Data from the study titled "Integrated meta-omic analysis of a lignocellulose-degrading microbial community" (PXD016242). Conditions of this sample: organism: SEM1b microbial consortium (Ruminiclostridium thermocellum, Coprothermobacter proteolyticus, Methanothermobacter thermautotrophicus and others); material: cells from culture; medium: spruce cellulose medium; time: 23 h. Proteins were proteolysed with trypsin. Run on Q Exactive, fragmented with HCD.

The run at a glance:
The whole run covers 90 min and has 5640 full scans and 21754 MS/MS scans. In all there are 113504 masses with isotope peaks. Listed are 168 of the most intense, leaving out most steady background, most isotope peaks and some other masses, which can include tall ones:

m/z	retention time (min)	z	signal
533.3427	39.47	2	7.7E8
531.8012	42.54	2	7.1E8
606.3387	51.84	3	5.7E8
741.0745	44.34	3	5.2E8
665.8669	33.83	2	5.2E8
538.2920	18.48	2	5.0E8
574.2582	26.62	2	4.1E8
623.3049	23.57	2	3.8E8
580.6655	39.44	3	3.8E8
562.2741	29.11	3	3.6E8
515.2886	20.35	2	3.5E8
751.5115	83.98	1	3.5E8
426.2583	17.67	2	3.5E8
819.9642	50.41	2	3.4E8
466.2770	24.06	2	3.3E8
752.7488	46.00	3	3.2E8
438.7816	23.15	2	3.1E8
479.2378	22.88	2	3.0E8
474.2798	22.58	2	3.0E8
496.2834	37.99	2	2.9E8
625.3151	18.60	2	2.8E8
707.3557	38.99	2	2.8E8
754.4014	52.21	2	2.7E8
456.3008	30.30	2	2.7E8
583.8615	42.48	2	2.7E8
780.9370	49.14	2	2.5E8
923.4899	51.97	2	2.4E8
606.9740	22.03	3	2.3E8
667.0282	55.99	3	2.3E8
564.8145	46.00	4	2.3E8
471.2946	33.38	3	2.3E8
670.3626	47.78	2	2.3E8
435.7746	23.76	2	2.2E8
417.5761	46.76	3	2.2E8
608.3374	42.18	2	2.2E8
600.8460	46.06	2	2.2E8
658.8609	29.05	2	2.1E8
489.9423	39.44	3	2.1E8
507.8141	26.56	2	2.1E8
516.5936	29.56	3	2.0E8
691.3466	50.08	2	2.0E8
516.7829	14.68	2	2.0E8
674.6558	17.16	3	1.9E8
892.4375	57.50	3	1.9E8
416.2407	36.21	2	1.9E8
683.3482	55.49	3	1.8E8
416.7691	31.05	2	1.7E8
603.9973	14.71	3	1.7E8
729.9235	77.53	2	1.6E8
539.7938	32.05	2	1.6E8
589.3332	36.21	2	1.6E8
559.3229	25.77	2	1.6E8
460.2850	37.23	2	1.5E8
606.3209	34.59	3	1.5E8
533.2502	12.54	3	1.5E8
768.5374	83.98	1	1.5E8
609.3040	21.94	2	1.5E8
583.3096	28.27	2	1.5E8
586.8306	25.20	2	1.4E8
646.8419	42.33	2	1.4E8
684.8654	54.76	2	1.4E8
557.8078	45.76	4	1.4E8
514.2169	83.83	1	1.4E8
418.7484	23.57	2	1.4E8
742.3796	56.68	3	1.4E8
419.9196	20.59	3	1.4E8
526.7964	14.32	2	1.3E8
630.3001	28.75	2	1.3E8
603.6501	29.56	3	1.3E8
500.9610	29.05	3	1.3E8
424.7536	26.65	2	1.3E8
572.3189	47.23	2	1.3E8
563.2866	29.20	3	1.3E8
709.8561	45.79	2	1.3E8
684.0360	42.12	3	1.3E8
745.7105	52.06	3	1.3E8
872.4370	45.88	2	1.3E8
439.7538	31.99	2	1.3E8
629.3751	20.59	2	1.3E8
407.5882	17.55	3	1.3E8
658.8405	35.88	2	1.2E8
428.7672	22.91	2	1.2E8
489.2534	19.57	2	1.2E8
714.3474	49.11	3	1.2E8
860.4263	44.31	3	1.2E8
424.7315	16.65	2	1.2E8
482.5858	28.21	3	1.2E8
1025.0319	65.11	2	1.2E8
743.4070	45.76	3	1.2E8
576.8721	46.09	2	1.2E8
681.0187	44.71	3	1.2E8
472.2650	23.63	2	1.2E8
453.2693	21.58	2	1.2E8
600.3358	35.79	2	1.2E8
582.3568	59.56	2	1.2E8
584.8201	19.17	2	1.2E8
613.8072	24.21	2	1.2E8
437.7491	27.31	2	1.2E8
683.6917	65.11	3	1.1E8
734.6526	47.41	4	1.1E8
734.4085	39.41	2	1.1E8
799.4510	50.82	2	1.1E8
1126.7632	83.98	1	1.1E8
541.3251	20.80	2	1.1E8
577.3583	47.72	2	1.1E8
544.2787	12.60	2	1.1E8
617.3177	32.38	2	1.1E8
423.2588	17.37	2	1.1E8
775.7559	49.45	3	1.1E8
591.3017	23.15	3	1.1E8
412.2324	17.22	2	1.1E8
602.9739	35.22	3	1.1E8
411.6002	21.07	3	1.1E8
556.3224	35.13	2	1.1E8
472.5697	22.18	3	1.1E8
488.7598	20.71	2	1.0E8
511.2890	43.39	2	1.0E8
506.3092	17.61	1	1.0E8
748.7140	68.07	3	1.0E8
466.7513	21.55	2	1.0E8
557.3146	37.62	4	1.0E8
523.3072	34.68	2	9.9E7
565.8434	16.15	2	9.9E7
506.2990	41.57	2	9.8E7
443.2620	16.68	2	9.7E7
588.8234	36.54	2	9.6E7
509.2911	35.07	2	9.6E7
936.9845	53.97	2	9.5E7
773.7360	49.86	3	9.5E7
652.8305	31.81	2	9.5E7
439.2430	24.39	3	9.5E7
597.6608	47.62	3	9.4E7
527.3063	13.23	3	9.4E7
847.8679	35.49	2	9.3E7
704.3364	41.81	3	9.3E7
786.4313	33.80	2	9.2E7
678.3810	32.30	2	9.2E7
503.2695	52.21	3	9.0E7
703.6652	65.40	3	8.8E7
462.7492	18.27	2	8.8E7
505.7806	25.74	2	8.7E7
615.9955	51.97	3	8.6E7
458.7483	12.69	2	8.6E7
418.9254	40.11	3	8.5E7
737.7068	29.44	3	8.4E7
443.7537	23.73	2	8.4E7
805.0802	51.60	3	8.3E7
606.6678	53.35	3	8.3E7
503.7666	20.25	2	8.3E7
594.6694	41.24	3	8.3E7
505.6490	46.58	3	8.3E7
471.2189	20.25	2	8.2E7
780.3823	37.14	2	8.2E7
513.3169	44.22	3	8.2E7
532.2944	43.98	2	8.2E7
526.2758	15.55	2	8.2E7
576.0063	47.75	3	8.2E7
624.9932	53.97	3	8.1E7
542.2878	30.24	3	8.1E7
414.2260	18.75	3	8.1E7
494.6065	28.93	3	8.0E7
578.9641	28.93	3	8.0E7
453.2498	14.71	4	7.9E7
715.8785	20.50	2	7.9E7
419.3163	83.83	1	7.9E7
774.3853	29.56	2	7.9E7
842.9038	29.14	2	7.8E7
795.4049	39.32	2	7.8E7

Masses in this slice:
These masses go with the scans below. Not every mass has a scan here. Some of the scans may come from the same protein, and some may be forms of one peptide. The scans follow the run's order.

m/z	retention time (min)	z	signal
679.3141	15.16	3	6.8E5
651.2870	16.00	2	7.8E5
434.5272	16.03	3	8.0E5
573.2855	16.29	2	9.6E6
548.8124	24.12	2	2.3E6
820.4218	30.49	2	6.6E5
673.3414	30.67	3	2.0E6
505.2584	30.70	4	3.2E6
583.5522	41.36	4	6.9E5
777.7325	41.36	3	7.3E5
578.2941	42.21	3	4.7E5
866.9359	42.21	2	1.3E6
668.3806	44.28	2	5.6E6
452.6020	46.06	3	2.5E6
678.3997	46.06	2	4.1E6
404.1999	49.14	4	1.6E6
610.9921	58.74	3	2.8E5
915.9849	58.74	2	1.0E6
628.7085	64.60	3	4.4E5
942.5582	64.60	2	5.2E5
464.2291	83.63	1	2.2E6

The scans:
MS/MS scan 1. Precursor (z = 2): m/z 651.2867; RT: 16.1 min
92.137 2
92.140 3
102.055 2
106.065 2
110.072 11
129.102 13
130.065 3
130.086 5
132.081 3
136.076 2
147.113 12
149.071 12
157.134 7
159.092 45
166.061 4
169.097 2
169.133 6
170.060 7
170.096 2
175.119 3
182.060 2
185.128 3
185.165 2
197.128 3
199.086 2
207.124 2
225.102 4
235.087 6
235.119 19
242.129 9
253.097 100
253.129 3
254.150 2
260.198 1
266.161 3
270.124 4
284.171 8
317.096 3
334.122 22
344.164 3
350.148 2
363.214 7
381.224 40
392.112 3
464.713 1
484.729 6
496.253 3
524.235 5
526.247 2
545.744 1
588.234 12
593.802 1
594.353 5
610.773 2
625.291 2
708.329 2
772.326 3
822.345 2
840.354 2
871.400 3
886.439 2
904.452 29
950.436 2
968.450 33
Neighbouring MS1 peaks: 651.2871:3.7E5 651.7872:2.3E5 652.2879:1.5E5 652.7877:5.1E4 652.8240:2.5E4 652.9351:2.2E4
Best candidate: WM[Oxidation]PVM[Oxidation]EDPHK [99%]
Assigned peaks: 102.06 (immonium E), 110.07 (immonium H), 129.10 (y1-H2O), 130.09 (y1-NH3), 147.11 (y1), 159.09 (immonium W), 266.16 (y2-H2O), 270.12 (b2-CH4SO), 284.17 (y2), 334.12 (b2), 344.16 (int M[Oxidation]PV), 350.15 (int DPH), 363.21 (y3-H2O), 381.22 (y3), 392.11 (int M[Oxidation]ED), 484.73 (y8++), 496.25 (y4), 588.23 (int PVM[Oxidation]ED), 625.29 (y5), 708.33 (y6-CH4SO), 772.33 (y6), 871.40 (y7), 904.45 (y8-CH4SO), 950.44 (y8-H2O), 968.45 (y8)

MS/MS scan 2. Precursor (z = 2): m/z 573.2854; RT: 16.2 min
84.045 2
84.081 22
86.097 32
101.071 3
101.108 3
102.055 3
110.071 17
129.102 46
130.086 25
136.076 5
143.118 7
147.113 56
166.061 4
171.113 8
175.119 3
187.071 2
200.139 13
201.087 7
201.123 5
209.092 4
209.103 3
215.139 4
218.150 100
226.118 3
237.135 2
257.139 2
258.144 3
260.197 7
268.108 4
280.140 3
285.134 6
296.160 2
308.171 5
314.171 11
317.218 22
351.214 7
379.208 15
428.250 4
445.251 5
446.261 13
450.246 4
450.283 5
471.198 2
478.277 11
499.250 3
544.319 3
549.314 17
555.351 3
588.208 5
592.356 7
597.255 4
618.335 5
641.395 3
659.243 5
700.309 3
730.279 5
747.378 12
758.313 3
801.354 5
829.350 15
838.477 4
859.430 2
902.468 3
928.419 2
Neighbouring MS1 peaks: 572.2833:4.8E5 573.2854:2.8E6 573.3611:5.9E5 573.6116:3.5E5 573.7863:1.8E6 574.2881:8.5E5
Best candidate: VAAHVAC[Trioxidation]EVAK [90%]
Assigned peaks: 84.05 (immonium E-H2O), 84.08 (immonium K-NH3), 101.11 (immonium K), 102.06 (immonium E), 110.07 (immonium H), 129.10 (y1-H2O), 130.09 (y1-NH3), 143.12 (a2), 147.11 (y1), 171.11 (b2), 200.14 (y2-H2O), 201.12 (y2-NH3), 209.10 (int AH), 218.15 (y2), 237.14 (int HV), 280.14 (int AAH), 308.17 (int AHV), 317.22 (y3), 351.21 (a4), 379.21 (b4), 428.25 (y4-H2O), 446.26 (y4), 450.28 (a5), 478.28 (b5), 549.31 (b6), 597.26 (y5), 700.31 (b7), 801.35 (a8), 829.35 (b8), 928.42 (b9)

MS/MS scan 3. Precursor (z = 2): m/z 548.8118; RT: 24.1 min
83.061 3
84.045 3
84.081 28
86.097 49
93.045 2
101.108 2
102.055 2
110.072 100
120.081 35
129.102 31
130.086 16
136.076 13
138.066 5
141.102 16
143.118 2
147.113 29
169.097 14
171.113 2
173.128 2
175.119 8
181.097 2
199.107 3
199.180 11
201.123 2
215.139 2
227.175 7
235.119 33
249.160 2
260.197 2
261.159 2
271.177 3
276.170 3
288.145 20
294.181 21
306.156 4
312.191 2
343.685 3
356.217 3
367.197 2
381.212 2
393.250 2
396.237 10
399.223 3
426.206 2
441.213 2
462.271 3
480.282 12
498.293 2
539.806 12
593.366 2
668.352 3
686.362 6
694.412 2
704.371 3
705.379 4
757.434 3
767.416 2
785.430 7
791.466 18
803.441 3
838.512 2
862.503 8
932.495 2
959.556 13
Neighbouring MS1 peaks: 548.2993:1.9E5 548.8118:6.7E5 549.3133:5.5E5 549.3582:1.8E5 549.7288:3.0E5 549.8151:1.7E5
Best candidate: HPAPTLSVFK [99%]
Assigned peaks: 84.08 (immonium K-NH3), 86.10 (immonium L/I), 101.11 (immonium K), 110.07 (immonium H), 120.08 (immonium F), 129.10 (y1-H2O), 130.09 (y1-NH3), 141.10 (int PA-CO), 147.11 (y1), 169.10 (int PA), 171.11 (int PT-CO), 173.13 (int LS-CO), 181.10 (int PT-H2O), 199.11 (int PT), 201.12 (int LS), 215.14 (int TL), 235.12 (b2), 276.17 (y2-H2O), 288.15 (b3-H2O), 294.18 (y2), 306.16 (b3), 312.19 (int PTL), 343.69 (b7-H2O++), 367.20 (int PAPT), 393.25 (y3), 396.24 (y7++), 399.22 (int PTLS), 462.27 (y4-H2O), 480.28 (y4), 498.29 (int PTLSV), 539.81 (p-H2O++), 593.37 (y5), 686.36 (b7-H2O), 694.41 (y6), 704.37 (b7), 785.43 (b8-H2O), 791.47 (y7), 803.44 (b8), 862.50 (y8), 932.50 (b9-H2O), 959.56 (y9)

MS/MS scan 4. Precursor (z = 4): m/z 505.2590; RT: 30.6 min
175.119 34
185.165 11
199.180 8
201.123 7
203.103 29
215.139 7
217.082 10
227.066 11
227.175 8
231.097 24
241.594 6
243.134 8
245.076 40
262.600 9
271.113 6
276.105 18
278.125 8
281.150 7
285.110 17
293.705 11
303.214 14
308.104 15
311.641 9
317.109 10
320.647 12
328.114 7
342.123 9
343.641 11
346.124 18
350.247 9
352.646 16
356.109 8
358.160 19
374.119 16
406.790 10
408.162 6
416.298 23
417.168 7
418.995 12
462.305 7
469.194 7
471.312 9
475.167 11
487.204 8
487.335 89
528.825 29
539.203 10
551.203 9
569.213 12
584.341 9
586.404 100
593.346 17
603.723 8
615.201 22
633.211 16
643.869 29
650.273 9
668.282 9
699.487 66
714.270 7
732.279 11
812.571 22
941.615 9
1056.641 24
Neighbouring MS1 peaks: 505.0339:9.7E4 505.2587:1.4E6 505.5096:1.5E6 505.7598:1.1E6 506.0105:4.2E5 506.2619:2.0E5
Best candidate: M[Oxidation]GHM[Oxidation]GSVTEDELLVALKR [99%]
Assigned peaks: 175.12 (y1), 199.18 (int LL-CO), 201.12 (int VT), 203.10 (int TE-CO), 215.14 (int EL-CO), 217.08 (int ED-CO), 227.07 (int ED-H2O), 227.18 (int LL), 231.10 (int TE), 243.13 (int EL), 245.08 (int ED), 278.13 (b3-CH4SO), 293.71 (y5++), 303.21 (y2), 308.10 (b6-H2O++), 317.11 (b6++), 328.11 (int TED-H2O), 342.12 (b3), 346.12 (int TED), 350.25 (y6++), 356.11 (int EDE-H2O), 358.16 (int DEL), 374.12 (int EDE), 406.79 (y7++), 408.16 (b8-H2O++), 416.30 (y3), 417.17 (b8++), 462.31 (y8-H2O++), 471.31 (y8++), 475.17 (int TEDE), 487.20 (int EDEL), 487.34 (y4), 528.83 (y9++), 539.20 (b10++), 569.21 (b6-CH4SO), 584.34 (y10-H2O++), 586.40 (y5), 593.35 (y10++), 603.72 (b11++), 615.20 (b6-H2O), 633.21 (b6), 643.87 (y11++), 668.28 (b7-CH4SO), 699.49 (y6), 714.27 (b7-H2O), 732.28 (b7), 812.57 (y7), 941.62 (y8), 1056.64 (y9)

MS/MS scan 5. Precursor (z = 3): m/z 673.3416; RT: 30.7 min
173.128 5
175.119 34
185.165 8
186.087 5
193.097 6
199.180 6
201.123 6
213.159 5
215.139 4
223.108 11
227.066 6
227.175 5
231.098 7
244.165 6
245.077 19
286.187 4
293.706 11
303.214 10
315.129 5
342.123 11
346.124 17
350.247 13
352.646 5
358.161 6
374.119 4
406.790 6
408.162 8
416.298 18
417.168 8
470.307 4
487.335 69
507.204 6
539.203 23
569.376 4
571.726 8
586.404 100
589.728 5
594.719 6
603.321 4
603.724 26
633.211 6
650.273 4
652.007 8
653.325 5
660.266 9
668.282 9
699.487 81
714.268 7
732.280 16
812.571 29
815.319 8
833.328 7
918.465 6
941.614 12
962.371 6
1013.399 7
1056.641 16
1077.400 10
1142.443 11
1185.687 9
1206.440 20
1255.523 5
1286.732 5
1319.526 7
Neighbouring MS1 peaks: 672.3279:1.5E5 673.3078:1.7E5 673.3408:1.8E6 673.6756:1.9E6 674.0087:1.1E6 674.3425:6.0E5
Same neutral mass as scan 4, at another charge and at about the same time. Recurring here: scan 4's y5, y5++, y6, y6++, y7, y7++, y8 and y9.
Best candidate: M[Oxidation]GHM[Oxidation]GSVTEDELLVALKR [99%]
Assigned peaks: 173.13 (int VT-CO), 175.12 (y1), 185.17 (int LV-CO), 199.18 (int LL-CO), 201.12 (int VT), 213.16 (int LV), 227.07 (int ED-H2O), 227.18 (int LL), 231.10 (int TE), 245.08 (int ED), 286.19 (y2-NH3), 293.71 (y5++), 303.21 (y2), 342.12 (b3), 346.12 (int TED), 350.25 (y6++), 358.16 (int DEL), 374.12 (int EDE), 406.79 (y7++), 408.16 (b8-H2O++), 416.30 (y3), 417.17 (b8++), 470.31 (y4-NH3), 487.34 (y4), 539.20 (b10++), 569.38 (y5-NH3), 586.40 (y5), 594.72 (b11-H2O++), 603.72 (b11++), 633.21 (b6), 652.01 (p-CH4SO+++), 660.27 (b12++), 668.28 (b7-CH4SO), 699.49 (y6), 714.27 (b7-H2O), 732.28 (b7), 812.57 (y7), 815.32 (b8-H2O), 833.33 (b8), 941.61 (y8), 962.37 (b9), 1013.40 (b10-CH4SO), 1056.64 (y9), 1077.40 (b10), 1142.44 (b11-CH4SO), 1185.69 (y10), 1206.44 (b11), 1255.52 (b12-CH4SO), 1286.73 (y11), 1319.53 (b12)

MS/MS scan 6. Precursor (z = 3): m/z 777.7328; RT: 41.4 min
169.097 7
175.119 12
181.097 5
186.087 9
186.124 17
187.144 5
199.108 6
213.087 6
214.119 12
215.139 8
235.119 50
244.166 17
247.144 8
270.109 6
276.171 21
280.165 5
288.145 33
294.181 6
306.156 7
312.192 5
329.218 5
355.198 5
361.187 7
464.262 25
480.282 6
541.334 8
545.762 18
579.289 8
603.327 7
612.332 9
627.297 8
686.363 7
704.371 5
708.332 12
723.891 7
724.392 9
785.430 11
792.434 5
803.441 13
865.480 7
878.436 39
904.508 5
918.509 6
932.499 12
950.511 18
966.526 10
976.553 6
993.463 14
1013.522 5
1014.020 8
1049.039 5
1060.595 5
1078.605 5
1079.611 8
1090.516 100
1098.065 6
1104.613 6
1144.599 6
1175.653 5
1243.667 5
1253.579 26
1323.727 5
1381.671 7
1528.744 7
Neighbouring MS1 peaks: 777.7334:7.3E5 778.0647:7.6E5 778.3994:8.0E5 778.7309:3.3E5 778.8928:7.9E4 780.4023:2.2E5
Relative to scan 3, the neutral mass is about 1234.57 Da heavier. The peaks in common include that scan's b2, b3, b7 and b8. Moved by the same mass, divided by the ion's charge: that scan's y1 to 1381.67 (y12 here), y2 to 1528.74 (y13 here), y7++ to 1013.52 (y18++ here).
Best candidate: HPAPTLSVFKYPDGIEDAAFR [99%]
Assigned peaks: 169.10 (int PA), 175.12 (y1), 181.10 (int PT-H2O), 187.14 (int TL-CO), 199.11 (int PT), 213.09 (int PD), 215.14 (int TL), 235.12 (b2), 247.14 (int VF), 270.11 (int PDG), 276.17 (int FK), 288.15 (b3-H2O), 294.18 (int PTL-H2O), 306.16 (b3), 312.19 (int PTL), 464.26 (y4), 480.28 (int PAPTL), 545.76 (y10++), 579.29 (y5), 612.33 (b11-H2O++), 627.30 (y11++), 686.36 (b7-H2O), 704.37 (b7), 708.33 (y6), 785.43 (b8-H2O), 803.44 (b8), 878.44 (y8), 932.50 (b9-H2O), 950.51 (b9), 993.46 (y9), 1013.52 (y18++), 1014.02 (y18++ isotope), 1049.04 (y19++), 1060.60 (b10-H2O), 1078.61 (b10), 1090.52 (y10), 1253.58 (y11), 1381.67 (y12), 1528.74 (y13)

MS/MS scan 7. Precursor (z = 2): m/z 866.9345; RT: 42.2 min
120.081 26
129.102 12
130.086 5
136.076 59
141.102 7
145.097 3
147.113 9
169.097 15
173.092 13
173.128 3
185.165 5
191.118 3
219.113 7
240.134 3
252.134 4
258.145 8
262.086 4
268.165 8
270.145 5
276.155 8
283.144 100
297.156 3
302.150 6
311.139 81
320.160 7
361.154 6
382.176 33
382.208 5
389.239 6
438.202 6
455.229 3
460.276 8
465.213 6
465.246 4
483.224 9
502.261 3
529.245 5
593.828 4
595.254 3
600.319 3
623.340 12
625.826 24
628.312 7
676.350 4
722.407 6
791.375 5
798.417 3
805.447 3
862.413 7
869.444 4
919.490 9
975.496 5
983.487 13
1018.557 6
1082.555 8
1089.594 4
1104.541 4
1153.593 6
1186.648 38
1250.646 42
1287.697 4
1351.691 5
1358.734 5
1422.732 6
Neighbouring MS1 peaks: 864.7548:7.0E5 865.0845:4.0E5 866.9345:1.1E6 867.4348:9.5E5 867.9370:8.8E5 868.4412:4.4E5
Best candidate: YFATPAVNM[Oxidation]VYALEK [99%]
Assigned peaks: 120.08 (immonium F), 129.10 (y1-H2O), 130.09 (y1-NH3), 136.08 (immonium Y), 141.10 (int PA-CO), 145.10 (int AT-CO), 147.11 (y1), 169.10 (int PA), 173.09 (int AT), 191.12 (int FA-CO), 219.11 (int FA), 252.13 (int ATP-H2O), 258.15 (y2-H2O), 262.09 (int NM[Oxidation]), 268.17 (int PAV), 270.15 (int ATP), 276.16 (y2), 283.14 (a2), 302.15 (int FAT-H2O), 311.14 (b2), 320.16 (int FAT), 361.15 (int VNM[Oxidation]), 382.18 (b3), 382.21 (int PAVN), 389.24 (y3), 455.23 (a4), 460.28 (y4), 465.21 (b4-H2O), 483.22 (b4), 529.25 (int PAVNM[Oxidation]), 593.83 (y11-CH4SO++), 623.34 (y5), 625.83 (y11++), 628.31 (int PAVNM[Oxidation]V), 676.35 (y12++), 722.41 (y6), 805.45 (y7-CH4SO), 869.44 (y7), 919.49 (y8-CH4SO), 983.49 (y8), 1018.56 (y9-CH4SO), 1082.56 (y9), 1089.59 (y10-CH4SO), 1153.59 (y10), 1186.65 (y11-CH4SO), 1250.65 (y11), 1287.70 (y12-CH4SO), 1351.69 (y12), 1358.73 (y13-CH4SO), 1422.73 (y13)

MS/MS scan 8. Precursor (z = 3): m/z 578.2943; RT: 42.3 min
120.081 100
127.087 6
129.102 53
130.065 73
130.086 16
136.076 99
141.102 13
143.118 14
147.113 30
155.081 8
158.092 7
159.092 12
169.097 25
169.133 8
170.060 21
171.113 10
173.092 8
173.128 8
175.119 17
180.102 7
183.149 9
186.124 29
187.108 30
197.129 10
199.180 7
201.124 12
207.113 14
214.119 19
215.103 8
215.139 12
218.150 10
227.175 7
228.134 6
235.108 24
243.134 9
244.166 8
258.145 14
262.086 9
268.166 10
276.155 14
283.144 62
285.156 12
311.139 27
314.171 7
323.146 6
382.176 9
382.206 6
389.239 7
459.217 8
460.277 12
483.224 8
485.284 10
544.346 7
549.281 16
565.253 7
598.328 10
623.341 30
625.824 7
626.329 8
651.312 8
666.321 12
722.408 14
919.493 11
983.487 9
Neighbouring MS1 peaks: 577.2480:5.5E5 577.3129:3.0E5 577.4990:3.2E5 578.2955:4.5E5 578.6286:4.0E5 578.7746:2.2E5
The same neutral mass as scan 7, at another charge and at about the same time. The peaks in common include scan 7's y1, y2, y3, y4, y5, y6, y8 and y11++.
Best candidate: YFATPAVNM[Oxidation]VYALEK [99%]
Assigned peaks: 120.08 (immonium F), 129.10 (y1-H2O), 130.09 (y1-NH3), 136.08 (immonium Y), 141.10 (int PA-CO), 143.12 (int AV-CO), 147.11 (y1), 155.08 (int AT-H2O), 169.10 (int PA), 171.11 (int AV), 173.09 (int AT), 186.12 (int VN-CO), 207.11 (int YA-CO), 214.12 (int VN), 215.14 (int LE-CO), 235.11 (int YA), 243.13 (int LE), 258.15 (y2-H2O), 262.09 (int NM[Oxidation]), 268.17 (int PAV), 276.16 (y2), 283.14 (a2), 285.16 (int AVN), 311.14 (b2), 314.17 (int ALE), 382.18 (b3), 382.21 (int PAVN), 389.24 (y3), 460.28 (y4), 483.22 (b4), 623.34 (y5), 625.82 (y11++), 626.33 (y11++ isotope), 651.31 (b6), 722.41 (y6), 919.49 (y8-CH4SO), 983.49 (y8)

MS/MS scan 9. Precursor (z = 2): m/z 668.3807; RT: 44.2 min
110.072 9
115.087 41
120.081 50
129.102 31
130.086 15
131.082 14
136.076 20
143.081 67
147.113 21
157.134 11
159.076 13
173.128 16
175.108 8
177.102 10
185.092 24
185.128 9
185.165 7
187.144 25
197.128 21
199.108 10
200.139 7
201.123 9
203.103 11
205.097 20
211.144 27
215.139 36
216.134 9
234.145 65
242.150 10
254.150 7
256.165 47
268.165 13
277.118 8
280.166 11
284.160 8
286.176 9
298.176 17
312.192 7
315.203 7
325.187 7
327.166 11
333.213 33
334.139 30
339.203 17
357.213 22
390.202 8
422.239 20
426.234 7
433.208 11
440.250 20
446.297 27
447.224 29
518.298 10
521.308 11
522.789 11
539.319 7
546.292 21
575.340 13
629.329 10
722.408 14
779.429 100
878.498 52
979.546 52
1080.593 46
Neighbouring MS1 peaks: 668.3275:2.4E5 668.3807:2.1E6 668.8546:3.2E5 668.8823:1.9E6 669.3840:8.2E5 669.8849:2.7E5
Best candidate: AALTTVGFELVSK [99%]
Assigned peaks: 115.09 (a2), 120.08 (immonium F), 129.10 (y1-H2O), 130.09 (y1-NH3), 143.08 (b2), 147.11 (y1), 157.13 (int AL-CO), 173.13 (int TV-CO), 175.11 (int TT-CO), 177.10 (int GF-CO), 185.09 (int TT-H2O), 185.13 (int AL), 187.14 (int LT-CO), 197.13 (int LT-H2O), 201.12 (int TV), 203.10 (int TT), 205.10 (int GF), 215.14 (int LT), 216.13 (y2-H2O), 234.15 (y2), 256.17 (b3), 268.17 (int ALT-H2O), 277.12 (int FE), 286.18 (int ALT), 315.20 (y3-H2O), 333.21 (y3), 334.14 (int GFE), 339.20 (b4-H2O), 357.21 (b4), 390.20 (int FEL), 433.21 (int VGFE), 440.25 (b5-H2O), 446.30 (y4), 447.22 (int GFEL), 539.32 (b6-H2O), 575.34 (y5), 722.41 (y6), 779.43 (y7), 878.50 (y8), 979.55 (y9), 1080.59 (y10)

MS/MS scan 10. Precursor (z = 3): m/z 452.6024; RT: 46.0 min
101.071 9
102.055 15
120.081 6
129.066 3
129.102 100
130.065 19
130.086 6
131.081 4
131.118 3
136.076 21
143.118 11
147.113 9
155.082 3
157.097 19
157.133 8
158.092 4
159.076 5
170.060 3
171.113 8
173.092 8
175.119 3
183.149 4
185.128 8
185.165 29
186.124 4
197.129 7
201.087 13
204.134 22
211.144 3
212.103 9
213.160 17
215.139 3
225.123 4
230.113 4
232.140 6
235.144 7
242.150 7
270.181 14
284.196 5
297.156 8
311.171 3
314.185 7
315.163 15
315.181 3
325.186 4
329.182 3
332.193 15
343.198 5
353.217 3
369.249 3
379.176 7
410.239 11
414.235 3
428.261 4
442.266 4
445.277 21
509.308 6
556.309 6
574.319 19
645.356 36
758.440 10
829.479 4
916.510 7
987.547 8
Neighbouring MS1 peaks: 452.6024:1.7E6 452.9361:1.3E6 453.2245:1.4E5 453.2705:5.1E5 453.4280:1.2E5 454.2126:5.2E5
Best candidate: GVIVASALAELQGK [99%]
Assigned peaks: 101.07 (immonium Q), 102.06 (immonium E), 129.10 (a2), 130.09 (y1-NH3), 131.08 (int AS-CO), 143.12 (int VA-CO), 147.11 (y1), 157.10 (b2), 157.13 (int AL-CO), 159.08 (int AS), 171.11 (int VA), 173.09 (int AE-CO), 185.13 (int AL), 185.17 (int VI-CO), 186.12 (y2-H2O), 201.09 (int AE), 204.13 (y2), 212.10 (int ASA-H2O), 213.16 (int VI), 230.11 (int ASA), 242.15 (int LQ), 270.18 (b3), 284.20 (int IVA), 315.16 (y3-NH3), 329.18 (int VASA), 332.19 (y3), 343.20 (int ASAL), 369.25 (b4), 445.28 (y4), 509.31 (b6-H2O), 556.31 (y5-H2O), 574.32 (y5), 645.36 (y6), 758.44 (y7), 829.48 (y8), 916.51 (y9), 987.55 (y10)

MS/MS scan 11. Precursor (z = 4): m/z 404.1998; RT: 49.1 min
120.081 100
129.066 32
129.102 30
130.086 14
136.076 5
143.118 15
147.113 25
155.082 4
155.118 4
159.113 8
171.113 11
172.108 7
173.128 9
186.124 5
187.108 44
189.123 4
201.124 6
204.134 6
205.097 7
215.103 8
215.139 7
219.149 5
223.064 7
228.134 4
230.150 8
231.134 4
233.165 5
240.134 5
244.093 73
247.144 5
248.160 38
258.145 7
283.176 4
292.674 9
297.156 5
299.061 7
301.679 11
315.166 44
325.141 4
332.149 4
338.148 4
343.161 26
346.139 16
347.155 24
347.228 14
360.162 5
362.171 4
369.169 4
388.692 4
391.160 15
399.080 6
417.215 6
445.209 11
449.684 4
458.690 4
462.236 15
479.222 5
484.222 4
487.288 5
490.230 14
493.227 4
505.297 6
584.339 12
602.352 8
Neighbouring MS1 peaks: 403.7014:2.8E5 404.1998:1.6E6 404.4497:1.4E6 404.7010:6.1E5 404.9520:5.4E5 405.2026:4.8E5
Best candidate: no peptide assigned

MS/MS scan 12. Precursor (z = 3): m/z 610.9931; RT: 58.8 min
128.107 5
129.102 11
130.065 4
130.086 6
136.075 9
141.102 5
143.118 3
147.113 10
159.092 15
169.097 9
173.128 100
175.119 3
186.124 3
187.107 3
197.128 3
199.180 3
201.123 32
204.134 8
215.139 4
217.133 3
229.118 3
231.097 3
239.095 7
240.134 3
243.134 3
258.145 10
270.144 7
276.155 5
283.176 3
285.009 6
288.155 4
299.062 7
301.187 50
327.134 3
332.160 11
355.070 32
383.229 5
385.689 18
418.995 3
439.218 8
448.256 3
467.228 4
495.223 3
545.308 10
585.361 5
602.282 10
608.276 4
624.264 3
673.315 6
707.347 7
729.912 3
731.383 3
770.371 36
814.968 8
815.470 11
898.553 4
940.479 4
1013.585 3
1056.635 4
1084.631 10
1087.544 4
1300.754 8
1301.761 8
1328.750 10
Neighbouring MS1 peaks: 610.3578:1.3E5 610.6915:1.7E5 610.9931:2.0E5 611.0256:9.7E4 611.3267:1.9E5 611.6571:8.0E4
Best candidate: SLSIITEFGLPAYYEK [99%]
Assigned peaks: 129.10 (y1-H2O), 130.09 (y1-NH3), 136.08 (immonium Y), 141.10 (int PA-CO), 147.11 (y1), 169.10 (int PA), 173.13 (a2), 197.13 (int IT-H2O), 201.12 (b2), 215.14 (int IT), 231.10 (int TE), 258.15 (y2-H2O), 270.14 (b3-H2O), 276.16 (y2), 288.16 (b3), 327.13 (int YY), 332.16 (int PAY), 383.23 (b4-H2O), 385.69 (y6++), 439.22 (y3), 495.22 (int PAYY), 602.28 (y4), 624.26 (int PAYYE), 673.32 (y5), 707.35 (y12-NH3++), 770.37 (y6), 940.48 (y8), 1087.54 (y9)
Apparently also in the isolation window: SIGLFRPITIWPFPGK (3+, m/z 610.36): 204.13 (y2), 301.19 (y3), 448.26 (y4), 545.31 (y5), 731.38 (y6)

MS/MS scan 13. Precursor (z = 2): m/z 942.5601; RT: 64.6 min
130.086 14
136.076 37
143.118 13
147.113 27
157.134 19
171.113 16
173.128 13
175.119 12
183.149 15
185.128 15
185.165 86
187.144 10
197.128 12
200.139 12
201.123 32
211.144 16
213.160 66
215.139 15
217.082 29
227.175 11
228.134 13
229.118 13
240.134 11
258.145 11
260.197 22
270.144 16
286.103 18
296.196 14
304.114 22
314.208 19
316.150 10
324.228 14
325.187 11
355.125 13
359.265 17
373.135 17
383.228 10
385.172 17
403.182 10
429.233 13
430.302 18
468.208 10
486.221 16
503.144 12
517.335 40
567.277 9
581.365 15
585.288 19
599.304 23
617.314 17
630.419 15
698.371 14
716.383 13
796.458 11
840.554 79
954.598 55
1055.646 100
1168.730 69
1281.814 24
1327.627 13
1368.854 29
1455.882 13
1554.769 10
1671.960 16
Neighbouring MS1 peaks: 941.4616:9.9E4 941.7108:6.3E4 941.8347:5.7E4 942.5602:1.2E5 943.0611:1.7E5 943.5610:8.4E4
Best candidate: LVTDSSLLTNPLLSAVIK [99%]
Assigned peaks: 130.09 (y1-NH3), 143.12 (int AV-CO), 147.11 (y1), 171.11 (int AV), 173.13 (int VT-CO), 183.15 (int PL-CO), 185.17 (a2), 187.14 (int LT-CO), 197.13 (int LT-H2O), 201.12 (int VT), 211.14 (int PL), 213.16 (b2), 215.14 (int LT), 217.08 (int TD), 227.18 (int LL), 240.13 (int SAV-H2O), 258.15 (int SAV), 260.20 (y2), 286.10 (int TDS-H2O), 296.20 (b3-H2O), 304.11 (int TDS), 314.21 (b3), 316.15 (int VTD), 324.23 (int PLL), 325.19 (int NPL), 359.27 (y3), 403.18 (int VTDS), 429.23 (b4), 430.30 (y4), 517.34 (y5), 581.37 (int PLLSAV), 585.29 (b6-H2O), 630.42 (y6), 698.37 (b7-H2O), 716.38 (b7), 840.55 (y8), 954.60 (y9), 1055.65 (y10), 1168.73 (y11), 1281.81 (y12), 1368.85 (y13), 1455.88 (y14), 1671.96 (y16)

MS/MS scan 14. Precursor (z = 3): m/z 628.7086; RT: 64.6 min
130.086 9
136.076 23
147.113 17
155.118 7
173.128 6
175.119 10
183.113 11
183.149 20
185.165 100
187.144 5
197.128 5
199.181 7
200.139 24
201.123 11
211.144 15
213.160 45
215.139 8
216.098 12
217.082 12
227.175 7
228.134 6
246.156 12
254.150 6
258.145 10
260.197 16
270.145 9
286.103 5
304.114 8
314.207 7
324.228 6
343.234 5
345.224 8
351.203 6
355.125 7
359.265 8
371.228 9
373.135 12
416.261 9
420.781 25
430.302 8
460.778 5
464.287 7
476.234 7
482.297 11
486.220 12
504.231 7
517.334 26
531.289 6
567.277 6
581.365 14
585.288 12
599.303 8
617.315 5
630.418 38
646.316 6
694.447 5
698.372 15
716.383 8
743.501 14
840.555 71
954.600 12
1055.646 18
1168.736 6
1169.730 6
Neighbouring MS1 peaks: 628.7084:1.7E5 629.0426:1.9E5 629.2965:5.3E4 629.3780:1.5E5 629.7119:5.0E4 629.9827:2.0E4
Same neutral mass as scan 13, at another charge and at about the same time. Shared peaks include scan 13's y3, y4, y5, y6, y8, y9, y10 and y11.
Best candidate: LVTDSSLLTNPLLSAVIK [99%]
Assigned peaks: 130.09 (y1-NH3), 147.11 (y1), 173.13 (int VT-CO), 183.11 (int VT-H2O), 183.15 (int PL-CO), 185.17 (a2), 187.14 (int LT-CO), 197.13 (int LT-H2O), 199.18 (int LL-CO), 201.12 (int VT), 211.14 (int PL), 213.16 (b2), 215.14 (int LT), 216.10 (int TN), 217.08 (int TD), 227.18 (int LL), 258.15 (int SAV), 260.20 (y2), 286.10 (int TDS-H2O), 304.11 (int TDS), 314.21 (b3), 324.23 (int PLL), 359.27 (y3), 371.23 (int LSAV), 420.78 (y8++), 430.30 (y4), 482.30 (int PLLSA), 517.33 (y5), 581.37 (int PLLSAV), 585.29 (b6-H2O), 630.42 (y6), 698.37 (b7-H2O), 716.38 (b7), 743.50 (y7), 840.56 (y8), 954.60 (y9), 1055.65 (y10), 1168.74 (y11), 1169.73 (y11 isotope)

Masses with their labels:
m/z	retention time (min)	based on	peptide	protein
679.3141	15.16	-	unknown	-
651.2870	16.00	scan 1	WM[Oxidation]PVM[Oxidation]EDPHK	Alanine--glyoxylate aminotransferase 1 (B5Y5X4)
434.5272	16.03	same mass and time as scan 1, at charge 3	WM[Oxidation]PVM[Oxidation]EDPHK	Alanine--glyoxylate aminotransferase 1 (B5Y5X4)
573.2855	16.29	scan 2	VAAHVAC[Trioxidation]EVAK	ytsJ
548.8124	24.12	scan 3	HPAPTLSVFK	Alanine--glyoxylate aminotransferase 1 (B5Y5X4)
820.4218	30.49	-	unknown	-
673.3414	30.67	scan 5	M[Oxidation]GHM[Oxidation]GSVTEDELLVALKR	Alanine--glyoxylate aminotransferase 1 (B5Y5X4)
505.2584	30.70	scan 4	M[Oxidation]GHM[Oxidation]GSVTEDELLVALKR	Alanine--glyoxylate aminotransferase 1 (B5Y5X4)
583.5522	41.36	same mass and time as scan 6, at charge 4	HPAPTLSVFKYPDGIEDAAFR	Alanine--glyoxylate aminotransferase 1 (B5Y5X4)
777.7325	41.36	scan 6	HPAPTLSVFKYPDGIEDAAFR	Alanine--glyoxylate aminotransferase 1 (B5Y5X4)
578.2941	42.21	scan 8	YFATPAVNM[Oxidation]VYALEK	Alanine--glyoxylate aminotransferase 1 (B5Y5X4)
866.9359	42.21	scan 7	YFATPAVNM[Oxidation]VYALEK	Alanine--glyoxylate aminotransferase 1 (B5Y5X4)
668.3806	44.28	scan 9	AALTTVGFELVSK	Alanine--glyoxylate aminotransferase 1 (B5Y5X4)
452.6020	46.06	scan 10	GVIVASALAELQGK	Alanine--glyoxylate aminotransferase 1 (B5Y5X4)
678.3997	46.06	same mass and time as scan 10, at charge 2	GVIVASALAELQGK	Alanine--glyoxylate aminotransferase 1 (B5Y5X4)
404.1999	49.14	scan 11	unknown	-
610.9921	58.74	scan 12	SLSIITEFGLPAYYEK	Alanine--glyoxylate aminotransferase 1 (B5Y5X4)
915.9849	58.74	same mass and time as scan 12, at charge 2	SLSIITEFGLPAYYEK	Alanine--glyoxylate aminotransferase 1 (B5Y5X4)
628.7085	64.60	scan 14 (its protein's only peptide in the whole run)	LVTDSSLLTNPLLSAVIK	Lipopolysaccharide biosynthesis protein (A3DHX0) (rests on one peptide)
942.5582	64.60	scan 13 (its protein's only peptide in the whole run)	LVTDSSLLTNPLLSAVIK	Lipopolysaccharide biosynthesis protein (A3DHX0) (rests on one peptide)
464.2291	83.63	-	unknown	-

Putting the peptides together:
- Scans 1, 3, 4, 5, 6, 7, 8, 9, 10 and 12: 8 peptides of Alanine--glyoxylate aminotransferase 1 (COPRO5265_1352, B5Y5X4, Coprothermobacter proteolyticus). These scans cover residues 228-268, 278-311, 318-331 and 335-352 of its 376 residues.